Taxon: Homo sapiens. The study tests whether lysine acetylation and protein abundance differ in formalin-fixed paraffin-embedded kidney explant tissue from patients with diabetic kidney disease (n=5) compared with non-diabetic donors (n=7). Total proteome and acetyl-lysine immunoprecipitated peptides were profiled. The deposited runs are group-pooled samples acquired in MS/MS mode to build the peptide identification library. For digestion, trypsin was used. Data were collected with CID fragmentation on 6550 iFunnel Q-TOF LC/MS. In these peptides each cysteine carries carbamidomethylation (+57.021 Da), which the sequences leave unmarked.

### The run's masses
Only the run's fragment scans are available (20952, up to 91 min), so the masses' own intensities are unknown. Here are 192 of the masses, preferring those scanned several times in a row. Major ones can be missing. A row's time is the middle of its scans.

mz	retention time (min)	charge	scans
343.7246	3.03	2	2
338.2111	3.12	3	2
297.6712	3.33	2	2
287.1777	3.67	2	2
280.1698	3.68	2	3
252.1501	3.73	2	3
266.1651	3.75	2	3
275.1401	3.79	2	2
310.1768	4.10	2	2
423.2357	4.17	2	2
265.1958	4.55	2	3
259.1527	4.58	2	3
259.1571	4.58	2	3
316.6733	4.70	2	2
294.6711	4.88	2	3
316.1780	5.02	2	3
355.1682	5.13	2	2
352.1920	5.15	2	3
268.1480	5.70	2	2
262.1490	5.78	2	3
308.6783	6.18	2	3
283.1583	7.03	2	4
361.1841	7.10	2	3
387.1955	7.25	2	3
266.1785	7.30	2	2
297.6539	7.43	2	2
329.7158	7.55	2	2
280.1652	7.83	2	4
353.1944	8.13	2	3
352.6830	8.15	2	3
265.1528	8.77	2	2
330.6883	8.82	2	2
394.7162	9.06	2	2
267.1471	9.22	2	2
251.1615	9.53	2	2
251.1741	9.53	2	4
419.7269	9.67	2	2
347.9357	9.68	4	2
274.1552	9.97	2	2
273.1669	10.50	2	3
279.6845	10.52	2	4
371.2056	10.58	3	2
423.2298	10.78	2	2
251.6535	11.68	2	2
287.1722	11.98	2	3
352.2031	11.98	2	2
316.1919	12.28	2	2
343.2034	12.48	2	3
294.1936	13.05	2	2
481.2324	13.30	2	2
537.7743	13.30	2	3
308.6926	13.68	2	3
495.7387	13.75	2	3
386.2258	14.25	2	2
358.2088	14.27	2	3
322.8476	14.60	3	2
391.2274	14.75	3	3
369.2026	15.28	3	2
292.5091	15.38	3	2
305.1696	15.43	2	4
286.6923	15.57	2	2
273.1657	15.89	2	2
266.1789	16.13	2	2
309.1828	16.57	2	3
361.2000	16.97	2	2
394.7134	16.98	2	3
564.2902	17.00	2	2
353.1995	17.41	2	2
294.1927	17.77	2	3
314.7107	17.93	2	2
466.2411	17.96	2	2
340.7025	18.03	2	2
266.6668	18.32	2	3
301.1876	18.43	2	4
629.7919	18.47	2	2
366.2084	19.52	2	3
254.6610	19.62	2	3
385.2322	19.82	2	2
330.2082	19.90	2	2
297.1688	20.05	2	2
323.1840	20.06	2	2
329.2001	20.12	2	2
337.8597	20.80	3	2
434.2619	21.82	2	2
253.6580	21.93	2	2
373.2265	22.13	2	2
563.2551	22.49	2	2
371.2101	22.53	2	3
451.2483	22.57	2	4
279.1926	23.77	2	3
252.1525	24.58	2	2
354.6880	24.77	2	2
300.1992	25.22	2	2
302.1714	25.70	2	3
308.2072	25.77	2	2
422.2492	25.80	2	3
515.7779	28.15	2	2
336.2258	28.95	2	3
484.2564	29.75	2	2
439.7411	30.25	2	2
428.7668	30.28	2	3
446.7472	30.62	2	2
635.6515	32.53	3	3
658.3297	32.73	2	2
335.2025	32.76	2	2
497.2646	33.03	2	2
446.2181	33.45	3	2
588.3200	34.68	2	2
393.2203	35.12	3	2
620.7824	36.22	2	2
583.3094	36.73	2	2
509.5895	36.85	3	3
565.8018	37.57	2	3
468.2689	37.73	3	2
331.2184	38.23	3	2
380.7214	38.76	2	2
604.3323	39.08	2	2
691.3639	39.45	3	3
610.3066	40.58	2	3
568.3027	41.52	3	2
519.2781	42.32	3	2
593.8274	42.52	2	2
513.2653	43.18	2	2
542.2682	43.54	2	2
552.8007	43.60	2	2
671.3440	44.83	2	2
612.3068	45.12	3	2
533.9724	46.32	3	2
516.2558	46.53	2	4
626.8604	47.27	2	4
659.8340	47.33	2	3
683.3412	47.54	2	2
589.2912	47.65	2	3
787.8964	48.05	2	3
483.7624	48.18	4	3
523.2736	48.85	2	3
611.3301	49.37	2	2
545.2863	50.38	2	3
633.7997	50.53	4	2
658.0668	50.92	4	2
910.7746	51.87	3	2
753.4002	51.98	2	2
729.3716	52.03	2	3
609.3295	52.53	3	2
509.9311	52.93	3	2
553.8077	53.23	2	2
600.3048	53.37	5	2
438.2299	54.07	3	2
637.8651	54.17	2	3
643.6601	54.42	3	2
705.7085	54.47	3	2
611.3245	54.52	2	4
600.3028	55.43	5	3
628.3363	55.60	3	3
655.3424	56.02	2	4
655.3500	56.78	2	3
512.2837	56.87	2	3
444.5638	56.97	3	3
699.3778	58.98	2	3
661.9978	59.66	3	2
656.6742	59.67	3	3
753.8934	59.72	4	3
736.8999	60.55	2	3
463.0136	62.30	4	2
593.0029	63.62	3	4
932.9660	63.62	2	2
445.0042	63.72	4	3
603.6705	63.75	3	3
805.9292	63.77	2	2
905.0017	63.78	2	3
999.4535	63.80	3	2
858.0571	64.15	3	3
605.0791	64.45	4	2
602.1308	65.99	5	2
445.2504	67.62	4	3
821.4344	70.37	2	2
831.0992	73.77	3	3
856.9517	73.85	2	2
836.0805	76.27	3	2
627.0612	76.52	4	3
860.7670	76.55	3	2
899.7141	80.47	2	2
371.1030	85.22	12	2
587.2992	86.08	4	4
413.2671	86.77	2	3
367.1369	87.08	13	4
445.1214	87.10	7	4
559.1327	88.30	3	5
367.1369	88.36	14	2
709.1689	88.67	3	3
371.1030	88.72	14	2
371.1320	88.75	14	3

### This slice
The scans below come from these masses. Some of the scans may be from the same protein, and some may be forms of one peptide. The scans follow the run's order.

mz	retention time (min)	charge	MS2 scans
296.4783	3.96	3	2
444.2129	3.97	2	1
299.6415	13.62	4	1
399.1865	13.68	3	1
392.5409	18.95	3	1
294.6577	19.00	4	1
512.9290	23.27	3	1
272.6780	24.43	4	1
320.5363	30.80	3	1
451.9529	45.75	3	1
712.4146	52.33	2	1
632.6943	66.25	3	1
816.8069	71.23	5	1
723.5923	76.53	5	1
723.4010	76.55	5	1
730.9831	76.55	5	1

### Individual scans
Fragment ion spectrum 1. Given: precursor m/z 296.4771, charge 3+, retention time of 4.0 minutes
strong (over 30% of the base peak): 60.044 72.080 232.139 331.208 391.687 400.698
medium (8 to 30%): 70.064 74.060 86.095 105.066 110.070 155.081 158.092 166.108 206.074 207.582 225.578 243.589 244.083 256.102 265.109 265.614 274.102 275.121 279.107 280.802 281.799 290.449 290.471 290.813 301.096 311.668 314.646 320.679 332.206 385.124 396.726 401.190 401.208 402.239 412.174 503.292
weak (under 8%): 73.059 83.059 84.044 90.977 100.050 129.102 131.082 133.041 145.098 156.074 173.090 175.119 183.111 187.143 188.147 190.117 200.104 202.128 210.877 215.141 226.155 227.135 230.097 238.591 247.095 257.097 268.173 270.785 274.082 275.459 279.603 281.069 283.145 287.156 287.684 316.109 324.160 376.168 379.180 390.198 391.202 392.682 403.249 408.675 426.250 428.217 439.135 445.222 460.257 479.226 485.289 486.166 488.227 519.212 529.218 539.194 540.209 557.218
Ranking:
1) SCHTAVGR (prob. 0.99)
Source protein: Serotransferrin (TF, P02787)
Labelled peaks: a1 (60.04), immonium V (72.08), immonium T (74.06), immonium H (110.07), immonium C(cam) (133.04), int TA-28 (145.10), int TA-18 (155.08), y1-17 (158.09), y3^2 (166.11), int TA (173.09), y1 (175.12), y2 (232.14), b4^2 (243.59), b5^2 (279.11), p-18^3 (290.47), y6^2 (320.68), y3 (331.21), b3 (385.12), y7-18^2 (391.69), y7^2 (400.70), y4 (402.24), y5-18 (485.29), y5 (503.29), a5 (529.22), b5-18 (539.19), b5 (557.22)

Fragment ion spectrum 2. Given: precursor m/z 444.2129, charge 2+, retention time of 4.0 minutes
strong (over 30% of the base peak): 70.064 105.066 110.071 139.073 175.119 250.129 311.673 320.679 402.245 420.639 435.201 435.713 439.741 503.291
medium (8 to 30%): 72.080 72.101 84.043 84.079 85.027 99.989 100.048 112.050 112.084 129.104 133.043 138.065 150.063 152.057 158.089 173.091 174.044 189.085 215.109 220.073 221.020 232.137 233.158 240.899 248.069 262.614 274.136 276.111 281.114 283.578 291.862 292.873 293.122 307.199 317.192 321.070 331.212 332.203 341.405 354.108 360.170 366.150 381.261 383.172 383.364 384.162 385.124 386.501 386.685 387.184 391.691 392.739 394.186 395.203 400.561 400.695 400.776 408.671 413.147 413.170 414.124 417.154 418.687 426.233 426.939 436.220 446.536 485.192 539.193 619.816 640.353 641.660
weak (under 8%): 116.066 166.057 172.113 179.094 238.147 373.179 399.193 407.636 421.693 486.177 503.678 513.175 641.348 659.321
Same neutral mass as scan 1, at another charge and at about the same time. Recurring here: scan 1's b3, y1, y2, y3, y4, y5, y6^2 and y7^2.
Ranking:
1) SCHTAVGR (prob. 0.70)
2) SCHTGLGR (prob. 0.30)
Source protein: Serotransferrin (TF, P02787), if the peptide is right
Labelled peaks, assuming the first: immonium V (72.08), immonium H (110.07), immonium C(cam) (133.04), y1 (175.12), a2 (220.07), y2 (232.14), b2 (248.07), y6-18^2 (311.67), y6^2 (320.68), y3 (331.21), b3 (385.12), y7-18^2 (391.69), y7^2 (400.70), y4 (402.25), p-18^2 (435.20), b4 (486.18), y5 (503.29), b5-18 (539.19), y6 (640.35)

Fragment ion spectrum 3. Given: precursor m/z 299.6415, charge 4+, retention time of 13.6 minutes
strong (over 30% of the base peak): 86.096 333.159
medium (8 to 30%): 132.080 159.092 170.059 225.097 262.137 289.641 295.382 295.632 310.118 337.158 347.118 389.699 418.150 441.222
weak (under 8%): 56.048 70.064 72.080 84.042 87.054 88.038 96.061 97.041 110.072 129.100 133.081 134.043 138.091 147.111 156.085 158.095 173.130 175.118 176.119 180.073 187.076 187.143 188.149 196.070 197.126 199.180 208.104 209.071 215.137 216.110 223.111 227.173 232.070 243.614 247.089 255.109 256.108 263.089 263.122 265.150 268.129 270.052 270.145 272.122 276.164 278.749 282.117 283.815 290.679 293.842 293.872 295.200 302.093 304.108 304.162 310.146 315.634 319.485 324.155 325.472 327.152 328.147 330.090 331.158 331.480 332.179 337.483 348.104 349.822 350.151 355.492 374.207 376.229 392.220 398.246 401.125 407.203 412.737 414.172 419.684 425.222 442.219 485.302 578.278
Ranking:
1) WCALSHHER (prob. 0.99)
Source protein: Serotransferrin (TF, P02787)
Labelled peaks: immonium L/I (86.10), immonium H (110.07), y1-17 (158.10), immonium W (159.09), y1 (175.12), int SH (225.10), y7^3 (283.82), y4^2 (289.64), p-17^4 (295.38), p-17^4 M+1 (295.63), y2 (304.16), y5-18^2 (324.16), y5^2 (333.16), y8^3 (337.16), b2 (347.12), y6^2 (389.70), b3 (418.15), y7^2 (425.22), y3 (441.22), y4 (578.28)

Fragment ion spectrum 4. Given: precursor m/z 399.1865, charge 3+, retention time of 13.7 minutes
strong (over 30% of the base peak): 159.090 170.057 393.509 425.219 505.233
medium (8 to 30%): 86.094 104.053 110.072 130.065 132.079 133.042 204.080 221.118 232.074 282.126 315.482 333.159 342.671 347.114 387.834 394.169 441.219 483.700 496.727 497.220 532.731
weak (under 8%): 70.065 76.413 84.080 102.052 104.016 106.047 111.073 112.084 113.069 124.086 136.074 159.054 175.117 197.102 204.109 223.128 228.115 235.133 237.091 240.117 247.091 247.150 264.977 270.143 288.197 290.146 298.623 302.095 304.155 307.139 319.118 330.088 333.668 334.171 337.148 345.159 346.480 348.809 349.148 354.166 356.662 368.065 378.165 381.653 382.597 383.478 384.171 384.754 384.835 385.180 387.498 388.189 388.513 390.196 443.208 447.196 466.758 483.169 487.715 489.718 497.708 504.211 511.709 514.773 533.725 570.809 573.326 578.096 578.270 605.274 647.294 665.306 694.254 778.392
Same neutral mass as scan 3, at another charge and at about the same time. The peaks in common include that scan's b2, y1, y2, y3, y4, y5^2 and y7^2.
Ranking:
1) WCALSHHER (prob. 0.99)
Source protein: Serotransferrin (TF, P02787)
Labelled peaks: immonium L/I (86.09), immonium H (110.07), immonium C(cam) (133.04), immonium W (159.09), y1 (175.12), int CA-28 (204.08), y3^2 (221.12), int CA (232.07), y2 (304.16), a2 (319.12), y5^2 (333.16), int CAL (345.16), b2 (347.11), b6^2 (378.17), p-17^3 (393.51), y7^2 (425.22), y3 (441.22), y8-17^2 (496.73), y8^2 (505.23), y4 (578.27), y5-18 (647.29), y5 (665.31), y6 (778.39)

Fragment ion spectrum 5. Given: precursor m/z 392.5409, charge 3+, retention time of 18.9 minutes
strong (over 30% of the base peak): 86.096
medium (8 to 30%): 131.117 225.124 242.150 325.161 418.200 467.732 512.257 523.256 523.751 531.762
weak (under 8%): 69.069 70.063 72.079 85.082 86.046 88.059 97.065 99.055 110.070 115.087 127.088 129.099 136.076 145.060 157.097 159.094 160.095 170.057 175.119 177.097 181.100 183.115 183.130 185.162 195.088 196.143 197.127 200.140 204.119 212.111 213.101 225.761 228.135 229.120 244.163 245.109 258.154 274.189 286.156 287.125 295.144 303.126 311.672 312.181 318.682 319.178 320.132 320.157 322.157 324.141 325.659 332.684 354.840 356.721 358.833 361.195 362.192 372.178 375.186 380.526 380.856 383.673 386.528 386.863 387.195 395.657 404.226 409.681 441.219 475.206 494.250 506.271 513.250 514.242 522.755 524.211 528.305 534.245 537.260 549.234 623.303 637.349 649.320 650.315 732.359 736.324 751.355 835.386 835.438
Ranking:
1) IQVWHAEHR (prob. 0.99)
Source protein: Ezrin (EZR, P15311)
Labelled peaks: immonium V (72.08), immonium L/I (86.10), immonium H (110.07), immonium W (159.09), y1 (175.12), int QV-28 (200.14), y3-18^2 (212.11), b2-17 (225.12), int QV (228.14), b2 (242.15), int VW (286.16), y2 (312.18), y5^2 (325.16), b5^2 (332.68), p-17^3 (386.86), y6-17^2 (409.68), y6^2 (418.20), y3 (441.22), y7^2 (467.73), int HAEH (475.21), y4-18 (494.25), y4 (512.26), y8-18^2 (522.76), y8-17^2 (523.26), y8^2 (531.76), y5 (649.32), y6 (835.39)

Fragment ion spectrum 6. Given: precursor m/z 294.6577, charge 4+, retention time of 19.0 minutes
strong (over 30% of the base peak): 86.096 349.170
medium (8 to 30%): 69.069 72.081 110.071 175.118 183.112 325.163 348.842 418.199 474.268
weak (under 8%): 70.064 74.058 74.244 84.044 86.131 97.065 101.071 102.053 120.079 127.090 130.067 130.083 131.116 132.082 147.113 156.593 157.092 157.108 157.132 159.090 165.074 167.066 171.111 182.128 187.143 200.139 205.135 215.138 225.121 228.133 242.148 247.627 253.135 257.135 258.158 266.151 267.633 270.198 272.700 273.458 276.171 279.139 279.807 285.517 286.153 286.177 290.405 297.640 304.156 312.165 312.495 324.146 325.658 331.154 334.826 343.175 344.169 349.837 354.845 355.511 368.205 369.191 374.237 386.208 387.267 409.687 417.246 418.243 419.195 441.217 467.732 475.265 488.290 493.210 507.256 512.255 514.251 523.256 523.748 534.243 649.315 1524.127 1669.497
The same neutral mass as scan 5, in a different charge state and at about the same time. Shared peaks include that scan's b2, y1, y3, y4, y5, y5^2, y6^2 and y7^2.
Ranking:
1) IQVWHAEHR (prob. 0.99)
Source protein: Ezrin (EZR, P15311)
Labelled peaks: immonium V (72.08), immonium E-18 (84.04), immonium L/I (86.10), immonium Q (101.07), immonium H (110.07), y2^2 (156.59), y1-18 (157.11), immonium W (159.09), y1 (175.12), int QV-28 (200.14), b2-17 (225.12), int QV (228.13), b2 (242.15), y4-18^2 (247.63), int VW-28 (258.16), y6^3 (279.14), int VW (286.15), p-17^4 (290.41), y7^3 (312.17), int WH (324.15), y5^2 (325.16), y8^3 (354.85), b6^2 (368.21), y6-17^2 (409.69), y6^2 (418.20), y3 (441.22), y7^2 (467.73), y4 (512.26), y8-17^2 (523.26), y5 (649.32)

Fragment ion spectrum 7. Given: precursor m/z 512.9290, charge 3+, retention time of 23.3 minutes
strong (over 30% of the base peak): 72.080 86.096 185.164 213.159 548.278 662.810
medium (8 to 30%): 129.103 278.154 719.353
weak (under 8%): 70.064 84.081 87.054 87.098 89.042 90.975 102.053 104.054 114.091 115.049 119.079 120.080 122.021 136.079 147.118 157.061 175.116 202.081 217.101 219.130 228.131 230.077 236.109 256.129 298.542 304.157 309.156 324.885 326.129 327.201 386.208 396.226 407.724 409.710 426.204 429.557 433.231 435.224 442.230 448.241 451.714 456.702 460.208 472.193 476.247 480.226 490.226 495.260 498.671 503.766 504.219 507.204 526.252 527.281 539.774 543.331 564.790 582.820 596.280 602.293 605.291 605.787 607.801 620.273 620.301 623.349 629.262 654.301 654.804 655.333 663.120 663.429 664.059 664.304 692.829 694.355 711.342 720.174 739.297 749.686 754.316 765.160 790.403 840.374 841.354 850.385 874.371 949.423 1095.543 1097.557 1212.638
Ranking:
1) VINDPSYKENVMK (prob. 0.99)
Source protein: UDP-glucuronosyltransferase 2B7 (UGT2B7, P16662) (or a close relative)
Labelled peaks: immonium P (70.06), immonium V (72.08), immonium K-17 (84.08), immonium L/I (86.10), immonium N (87.05), immonium E (102.05), immonium M (104.05), y1-18 (129.10), a2 (185.16), int ND-28 (202.08), b2 (213.16), int IN (228.13), int ND (230.08), y2 (278.15), b3 (327.20), b4 (442.23), int PSYK (476.25), y9^2 (548.28), y5-18 (602.29), int PSYKE (605.29), y10^2 (605.79), y5 (620.30), y11-17^2 (654.30), y11-17^2 M+1 (654.80), y11^2 (662.81), y12^2 (719.35), y9 (1095.54)

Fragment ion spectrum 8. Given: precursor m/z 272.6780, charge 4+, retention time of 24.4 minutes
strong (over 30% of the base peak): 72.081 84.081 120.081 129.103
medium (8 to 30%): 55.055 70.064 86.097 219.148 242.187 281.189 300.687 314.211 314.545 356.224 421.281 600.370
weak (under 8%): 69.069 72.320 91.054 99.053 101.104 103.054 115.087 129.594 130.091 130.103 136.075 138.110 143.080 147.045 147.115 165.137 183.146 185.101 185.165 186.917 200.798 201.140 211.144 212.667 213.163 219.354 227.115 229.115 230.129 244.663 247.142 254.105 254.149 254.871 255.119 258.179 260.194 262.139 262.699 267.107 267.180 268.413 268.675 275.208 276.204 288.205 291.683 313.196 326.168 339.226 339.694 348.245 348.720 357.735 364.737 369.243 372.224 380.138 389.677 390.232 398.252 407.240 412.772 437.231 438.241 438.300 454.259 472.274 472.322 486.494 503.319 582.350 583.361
Ranking:
1) FVIKPIDKK (prob. 0.99)
Source protein: Ezrin (EZR, P15311) (or a close relative)
Labelled peaks: immonium P (70.06), immonium V (72.08), immonium K-17 (84.08), immonium L/I (86.10), immonium F (120.08), y1-18 (129.10), y2-17^2 (129.59), y2^2 (138.11), y1 (147.12), y5^3 (200.80), y7^4 (211.14), a2 (219.15), int IK (242.19), b4^2 (244.66), b2 (247.14), y2-17 (258.18), y2 (275.21), y7^3 (281.19), y5-18^2 (291.68), y5^2 (300.69), y8^3 (314.21), y8^3 M+1 (314.55), int PID (326.17), y6-17^2 (356.22), y6^2 (364.74), y3-18 (372.22), y3 (390.23), b7^2 (407.24), y7-17^2 (412.77), y7^2 (421.28), y4 (503.32), y5-18 (582.35), y5 (600.37)

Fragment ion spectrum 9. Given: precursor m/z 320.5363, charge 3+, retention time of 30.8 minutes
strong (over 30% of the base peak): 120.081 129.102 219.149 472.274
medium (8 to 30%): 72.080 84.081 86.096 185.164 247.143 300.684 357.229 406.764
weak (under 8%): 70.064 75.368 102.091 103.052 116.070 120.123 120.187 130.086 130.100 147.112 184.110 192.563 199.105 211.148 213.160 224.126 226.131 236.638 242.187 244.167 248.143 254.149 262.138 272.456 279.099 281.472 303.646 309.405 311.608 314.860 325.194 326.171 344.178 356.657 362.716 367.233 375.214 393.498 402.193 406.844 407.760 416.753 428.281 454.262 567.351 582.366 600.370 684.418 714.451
Against scan 8, the neutral mass is about 128.10 Da lighter. The peaks in common include scan 8's b2 and y1. Shifted by that mass, divided by the ion's charge: that scan's y3 to 262.14 (y2 here), y5 to 472.27 (y4 here), y5^2 to 236.64 (y4^2 here), y6^2 to 300.68 (y5^2 here), y7^2 to 357.23 (y6^2 here).
Ranking:
1) FVIKPIDK (prob. 0.99)
Source protein: Ezrin (EZR, P15311) (or a close relative)
Labelled peaks: immonium P (70.06), immonium V (72.08), immonium K-17 (84.08), immonium L/I (86.10), immonium F (120.08), y1-18 (129.10), y1-17 (130.09), y1 (147.11), int VI-28 (185.16), int VI (213.16), a2 (219.15), y4^2 (236.64), int IK (242.19), b2 (247.14), y2 (262.14), y5^2 (300.68), p-17^3 (314.86), int PID (326.17), y6^2 (357.23), y7^2 (406.76), y4-18 (454.26), y4 (472.27), y5 (600.37)

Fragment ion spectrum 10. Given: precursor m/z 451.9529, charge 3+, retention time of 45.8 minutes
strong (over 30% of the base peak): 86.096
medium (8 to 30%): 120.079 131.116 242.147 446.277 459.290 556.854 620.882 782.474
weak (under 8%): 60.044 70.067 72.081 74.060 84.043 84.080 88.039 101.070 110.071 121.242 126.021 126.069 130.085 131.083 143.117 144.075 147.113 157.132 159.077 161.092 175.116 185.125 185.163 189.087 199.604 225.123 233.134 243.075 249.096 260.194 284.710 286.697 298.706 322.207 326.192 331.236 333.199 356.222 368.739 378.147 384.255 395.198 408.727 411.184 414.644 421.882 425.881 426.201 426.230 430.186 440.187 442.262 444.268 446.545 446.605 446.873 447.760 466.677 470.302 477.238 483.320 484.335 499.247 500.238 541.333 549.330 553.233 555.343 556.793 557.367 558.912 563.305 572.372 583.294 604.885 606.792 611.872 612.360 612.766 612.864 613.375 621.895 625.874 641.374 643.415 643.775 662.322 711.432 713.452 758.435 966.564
Ranking:
1) LQK(me)VLDALQAIK (prob. 0.90)
Source protein: Carbonic anhydrase 1 (CA1, P00915)
Labelled peaks: immonium V (72.08), y1^2 (74.06), immonium Q-17 (84.04), immonium K-17 (84.08), immonium L/I (86.10), immonium D (88.04), immonium Q (101.07), y1-17 (130.09), y1 (147.11), b2-17 (225.12), b2 (242.15), y2 (260.19), y5^2 (286.70), b5^2 (298.71), y6^2 (322.21), y3 (331.24), b6^2 (356.22), b3 (384.26), y4-17 (442.26), p-17^3 (446.28), y4 (459.29), b4 (483.32), y5-17 (555.34), y10^2 (556.85), y5 (572.37), y11-18^2 (611.87), y11-17^2 (612.36), y11^2 (620.88), y6 (643.42), b6 (711.43), y7 (758.44), b7 (782.47)

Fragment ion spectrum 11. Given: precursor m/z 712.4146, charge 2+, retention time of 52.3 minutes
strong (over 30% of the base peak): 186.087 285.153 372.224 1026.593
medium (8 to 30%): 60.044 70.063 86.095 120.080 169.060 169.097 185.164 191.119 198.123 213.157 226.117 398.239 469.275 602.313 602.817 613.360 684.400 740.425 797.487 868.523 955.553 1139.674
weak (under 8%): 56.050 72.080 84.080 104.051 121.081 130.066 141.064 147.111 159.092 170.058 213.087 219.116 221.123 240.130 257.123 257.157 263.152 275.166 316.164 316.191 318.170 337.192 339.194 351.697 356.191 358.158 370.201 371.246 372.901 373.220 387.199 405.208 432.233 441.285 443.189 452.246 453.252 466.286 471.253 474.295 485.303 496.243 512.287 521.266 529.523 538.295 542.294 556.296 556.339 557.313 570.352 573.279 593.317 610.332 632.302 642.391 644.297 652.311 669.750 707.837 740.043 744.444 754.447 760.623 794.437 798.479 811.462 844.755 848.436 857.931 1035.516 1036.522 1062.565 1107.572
Ranking:
1) ANVIASALAQIPQK (prob. 0.99)
Source protein: UDP-glucuronosyltransferase 2B7 (UGT2B7, P16662)
Labelled peaks: immonium S (60.04), immonium P (70.06), immonium V (72.08), immonium K-17 (84.08), immonium L/I (86.10), y1 (147.11), b2-17 (169.06), int VI-28 (185.16), b2 (186.09), int PQ-28 (198.12), int VI (213.16), int PQ (226.12), a3 (257.16), y2 (275.17), b3 (285.15), y3 (372.22), b4 (398.24), b5-17 (452.25), b5 (469.28), y4 (485.30), b6-18 (538.30), y5 (613.36), y6 (684.40), b8 (740.43), b9-17 (794.44), y7 (797.49), b9 (811.46), y8 (868.52), y9 (955.55), y10 (1026.59), y11 (1139.67)

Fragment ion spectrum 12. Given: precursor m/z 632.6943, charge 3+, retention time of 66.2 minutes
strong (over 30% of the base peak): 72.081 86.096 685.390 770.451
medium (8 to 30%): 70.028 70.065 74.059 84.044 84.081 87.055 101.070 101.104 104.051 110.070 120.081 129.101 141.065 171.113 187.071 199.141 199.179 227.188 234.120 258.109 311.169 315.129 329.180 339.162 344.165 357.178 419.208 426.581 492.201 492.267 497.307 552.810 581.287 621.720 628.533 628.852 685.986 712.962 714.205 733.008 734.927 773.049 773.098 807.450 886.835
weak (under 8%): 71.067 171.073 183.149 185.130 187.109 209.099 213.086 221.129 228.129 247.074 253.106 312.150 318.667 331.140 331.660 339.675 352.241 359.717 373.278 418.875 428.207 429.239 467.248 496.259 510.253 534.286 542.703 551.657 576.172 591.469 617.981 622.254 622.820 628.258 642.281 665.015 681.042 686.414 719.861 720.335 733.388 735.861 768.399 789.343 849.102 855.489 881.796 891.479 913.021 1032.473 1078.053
Ranking:
1) ADGLAVIGVLMK(me)VGEANPK (prob. 0.30)
2) ADGLAVIGVLMKVGE(me)ANPK (prob. 0.05)
3) another sequence or form (prob. 0.65)
Source protein: Carbonic anhydrase 1 (CA1, P00915), if the peptide is right
Labelled peaks, assuming the first: immonium P (70.07), immonium P M+1 (71.07), immonium V (72.08), y1^2 (74.06), immonium E-18 (84.04), immonium K-17 (84.08), immonium L/I (86.10), immonium N (87.06), immonium M (104.05), y1-18 (129.10), b2 (187.07), int GEA (258.11), int EAN (315.13), a4 (329.18), b4-18 (339.16), b4 (357.18), b5 (428.21), y4 (429.24), y16^3 (551.66), y12^2 (628.85), y13^2 (685.39), y14^2 (734.93), y15^2 (770.45), y17^2 (855.49), y18^2 (913.02)

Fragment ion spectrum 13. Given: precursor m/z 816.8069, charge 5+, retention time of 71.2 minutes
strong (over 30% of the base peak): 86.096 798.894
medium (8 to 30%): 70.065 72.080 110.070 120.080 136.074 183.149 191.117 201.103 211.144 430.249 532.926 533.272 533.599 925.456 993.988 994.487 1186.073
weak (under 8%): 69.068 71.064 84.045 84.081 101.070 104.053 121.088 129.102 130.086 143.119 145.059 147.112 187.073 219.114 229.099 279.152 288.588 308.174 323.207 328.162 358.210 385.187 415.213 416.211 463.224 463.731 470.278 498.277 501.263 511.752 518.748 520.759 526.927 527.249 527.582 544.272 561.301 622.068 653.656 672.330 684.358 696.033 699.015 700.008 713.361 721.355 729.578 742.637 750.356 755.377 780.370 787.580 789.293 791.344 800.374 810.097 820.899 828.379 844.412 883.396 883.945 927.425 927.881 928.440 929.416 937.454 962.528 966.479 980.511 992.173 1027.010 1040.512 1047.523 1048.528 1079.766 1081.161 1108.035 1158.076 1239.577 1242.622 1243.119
Ranking:
1) AFITHGGAN(deam)GIYEAIYHGIPMVGIPLFADQPDNIAHMK (prob. 0.85)
2) another sequence or form (prob. 0.15)
Source protein: UDP-glucuronosyltransferase 2B7 (UGT2B7, P16662)
Labelled peaks: immonium P (70.07), immonium V (72.08), immonium E-18 (84.05), immonium K-17 (84.08), immonium L/I (86.10), immonium Q (101.07), immonium M (104.05), immonium H (110.07), immonium F (120.08), y1-18 (129.10), y1-17 (130.09), immonium Y (136.07), y1 (147.11), int IP-28 (183.15), a2 (191.12), b2-18 (201.10), int IP (211.14), b2 (219.11), int PM (229.10), int PLF (358.21), int PMVG (385.19), y3 (415.21), y8^2 (463.22), b11-18^2 (511.75), y9-17^2 (518.75), b11^2 (520.76), y14^3 (532.93), int PLFAD (544.27), int PLFADQ (672.33), b7 (684.36), y13^2 (750.36), b8 (755.38), y14^2 (798.89), y16^2 (883.95), y8 (925.46), b10 (927.43), b18-18^2 (928.44), b18^2 (937.45), b19^2 (993.99), b19^2 M+1 (994.49), b11 (1040.51), y19^2 (1047.52), b21^2 (1108.04), b23^2 (1186.07), y11 (1239.58), b24^2 (1242.62), b24^2 M+1 (1243.12)

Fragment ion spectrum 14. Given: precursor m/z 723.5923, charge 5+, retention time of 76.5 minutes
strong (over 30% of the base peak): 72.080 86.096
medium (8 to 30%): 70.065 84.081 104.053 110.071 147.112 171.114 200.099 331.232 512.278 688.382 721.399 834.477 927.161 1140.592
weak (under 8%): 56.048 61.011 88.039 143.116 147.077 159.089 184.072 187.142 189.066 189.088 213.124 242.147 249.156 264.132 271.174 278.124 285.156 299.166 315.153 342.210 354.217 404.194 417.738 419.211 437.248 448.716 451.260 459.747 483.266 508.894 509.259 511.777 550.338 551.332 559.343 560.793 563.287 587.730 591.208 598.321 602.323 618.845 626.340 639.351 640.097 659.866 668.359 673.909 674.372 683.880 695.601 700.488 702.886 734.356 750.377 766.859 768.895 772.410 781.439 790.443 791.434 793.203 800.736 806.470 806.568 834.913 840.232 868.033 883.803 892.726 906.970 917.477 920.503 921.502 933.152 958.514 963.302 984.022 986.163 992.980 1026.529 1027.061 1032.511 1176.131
Ranking:
1) HVTVIGGGLMGAGIAQVAAATGHTVVLVDQTEDILAK isolated at M+1 (prob. 0.55)
2) HVTVIGGGLMGAGIAQ(deam)VAAATGHTVVLVDQTEDILAK (prob. 0.25)
3) another sequence or form (prob. 0.20)
Source protein: Hydroxyacyl-coenzyme A dehydrogenase, mitochondrial (HADH, Q16836), if the peptide is right
Labelled peaks, assuming the first: immonium V (72.08), immonium K-17 (84.08), immonium L/I (86.10), immonium D (88.04), immonium M (104.05), immonium H (110.07), int IG-28 (143.12), y1 (147.11), int IG (171.11), int AGI (242.15), y5-18^2 (271.17), int IGGG (285.16), y3 (331.23), b9^2 (417.74), b4 (437.25), b10^2 (483.27), b11^2 (511.78), b11^2 M+1 (512.28), b5 (550.34), y5 (559.34), y6 (688.38), b8 (721.40), y7-17 (772.41), b17^2 (781.44), b26^3 (790.44), b9 (834.48), y8 (917.48), y28^3 (927.16), b22-17^2 (958.51), b23-18^2 (1026.53), y9 (1032.51), b26-18^2 (1176.13)

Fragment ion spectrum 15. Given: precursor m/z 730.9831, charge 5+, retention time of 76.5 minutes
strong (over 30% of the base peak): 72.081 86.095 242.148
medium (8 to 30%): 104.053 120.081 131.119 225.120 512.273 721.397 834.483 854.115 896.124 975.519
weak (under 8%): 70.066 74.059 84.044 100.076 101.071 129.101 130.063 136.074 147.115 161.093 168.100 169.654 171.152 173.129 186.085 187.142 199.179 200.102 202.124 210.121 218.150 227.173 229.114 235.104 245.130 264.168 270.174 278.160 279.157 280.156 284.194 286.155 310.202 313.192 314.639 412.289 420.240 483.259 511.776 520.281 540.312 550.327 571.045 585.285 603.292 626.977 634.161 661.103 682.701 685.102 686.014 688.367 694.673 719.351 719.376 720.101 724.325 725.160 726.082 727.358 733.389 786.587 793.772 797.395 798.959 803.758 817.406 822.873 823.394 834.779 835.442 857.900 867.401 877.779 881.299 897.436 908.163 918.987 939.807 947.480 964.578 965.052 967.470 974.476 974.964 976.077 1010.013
Ranking: unassigned

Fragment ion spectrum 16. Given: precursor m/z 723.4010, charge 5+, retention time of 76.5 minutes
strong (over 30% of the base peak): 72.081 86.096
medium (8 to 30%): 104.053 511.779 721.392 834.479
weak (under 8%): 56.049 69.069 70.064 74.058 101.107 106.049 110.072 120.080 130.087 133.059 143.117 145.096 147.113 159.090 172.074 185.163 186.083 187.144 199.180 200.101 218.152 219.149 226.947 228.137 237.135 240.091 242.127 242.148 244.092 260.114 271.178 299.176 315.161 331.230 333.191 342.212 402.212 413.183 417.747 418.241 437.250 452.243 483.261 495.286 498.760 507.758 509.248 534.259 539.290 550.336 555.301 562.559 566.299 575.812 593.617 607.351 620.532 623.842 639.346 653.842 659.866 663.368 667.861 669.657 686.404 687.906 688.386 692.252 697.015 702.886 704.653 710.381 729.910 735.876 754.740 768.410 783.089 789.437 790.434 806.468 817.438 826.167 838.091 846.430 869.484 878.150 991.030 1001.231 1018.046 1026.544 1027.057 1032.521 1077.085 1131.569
Ranking:
1) HVTVIGGGLMGAGIAQVAAATGHTVVLVDQTEDILAK (prob. 0.90)
Source protein: Hydroxyacyl-coenzyme A dehydrogenase, mitochondrial (HADH, Q16836)
Labelled peaks: immonium V (72.08), immonium L/I (86.10), immonium K (101.11), immonium M (104.05), immonium H (110.07), y1-17 (130.09), y1 (147.11), int GGG (172.07), int AQ (200.10), y2 (218.15), int QV (228.14), b2 (237.14), int AGI (242.15), int DQ (244.09), y3 (331.23), b9^2 (417.75), b4 (437.25), b10^2 (483.26), y9-18^2 (507.76), b11^2 (511.78), b5 (550.34), y10^2 (566.30), b13^2 (575.81), b6 (607.35), y12-18^2 (663.37), b15^2 (667.86), y6 (688.39), b8 (721.39), y7 (789.44), b26^3 (790.43), b9 (834.48), y16^2 (869.48), y19^2 (991.03), y20-17^2 (1018.05), y20^2 (1026.54), b23-17^2 (1027.06), y9 (1032.52), b24-18^2 (1077.09), y10 (1131.57)

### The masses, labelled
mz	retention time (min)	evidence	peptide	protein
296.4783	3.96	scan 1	SCHTAVGR	TF
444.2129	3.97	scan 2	SCHTAVGR (uncertain)	TF, if the peptide is right
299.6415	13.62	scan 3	WCALSHHER	TF
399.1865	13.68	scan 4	WCALSHHER	TF
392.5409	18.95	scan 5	IQVWHAEHR	EZR
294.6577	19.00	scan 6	IQVWHAEHR	EZR
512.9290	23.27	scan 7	VINDPSYKENVMK	UGT2B7 (or a close relative)
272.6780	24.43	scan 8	FVIKPIDKK	EZR (or a close relative)
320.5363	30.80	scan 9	FVIKPIDK	EZR (or a close relative)
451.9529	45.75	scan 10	LQK(me)VLDALQAIK	CA1
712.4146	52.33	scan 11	ANVIASALAQIPQK	UGT2B7
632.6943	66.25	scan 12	ADGLAVIGVLMK(me)VGEANPK (only a guess)	CA1, if the peptide is right
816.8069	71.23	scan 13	AFITHGGAN(deam)GIYEAIYHGIPMVGIPLFADQPDNIAHMK	UGT2B7
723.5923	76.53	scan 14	HVTVIGGGLMGAGIAQVAAATGHTVVLVDQTEDILAK isolated at M+1 (uncertain)	HADH, if the peptide is right
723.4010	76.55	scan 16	HVTVIGGGLMGAGIAQVAAATGHTVVLVDQTEDILAK	HADH
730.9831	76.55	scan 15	unknown	-

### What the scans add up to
- Scans 1, 3 and 4: 2 peptides of Serotransferrin (TF, P02787). These scans cover residues 363-371 and 468-475 of its 698 residues. Scan 2 may belong here too.
- Scans 5, 6, 8 and 9: 3 peptides of Ezrin (EZR, P15311). These scans cover residues 172-180 and 255-263 of its 586 residues. 2 of the peptides could also come from a close relative.
- Scans 7, 11 and 13: 3 peptides of UDP-glucuronosyltransferase 2B7 (UGT2B7, P16662). These scans cover residues 321-334, 370-407 and 432-444 of its 529 residues. 1 of the peptides could also come from a close relative.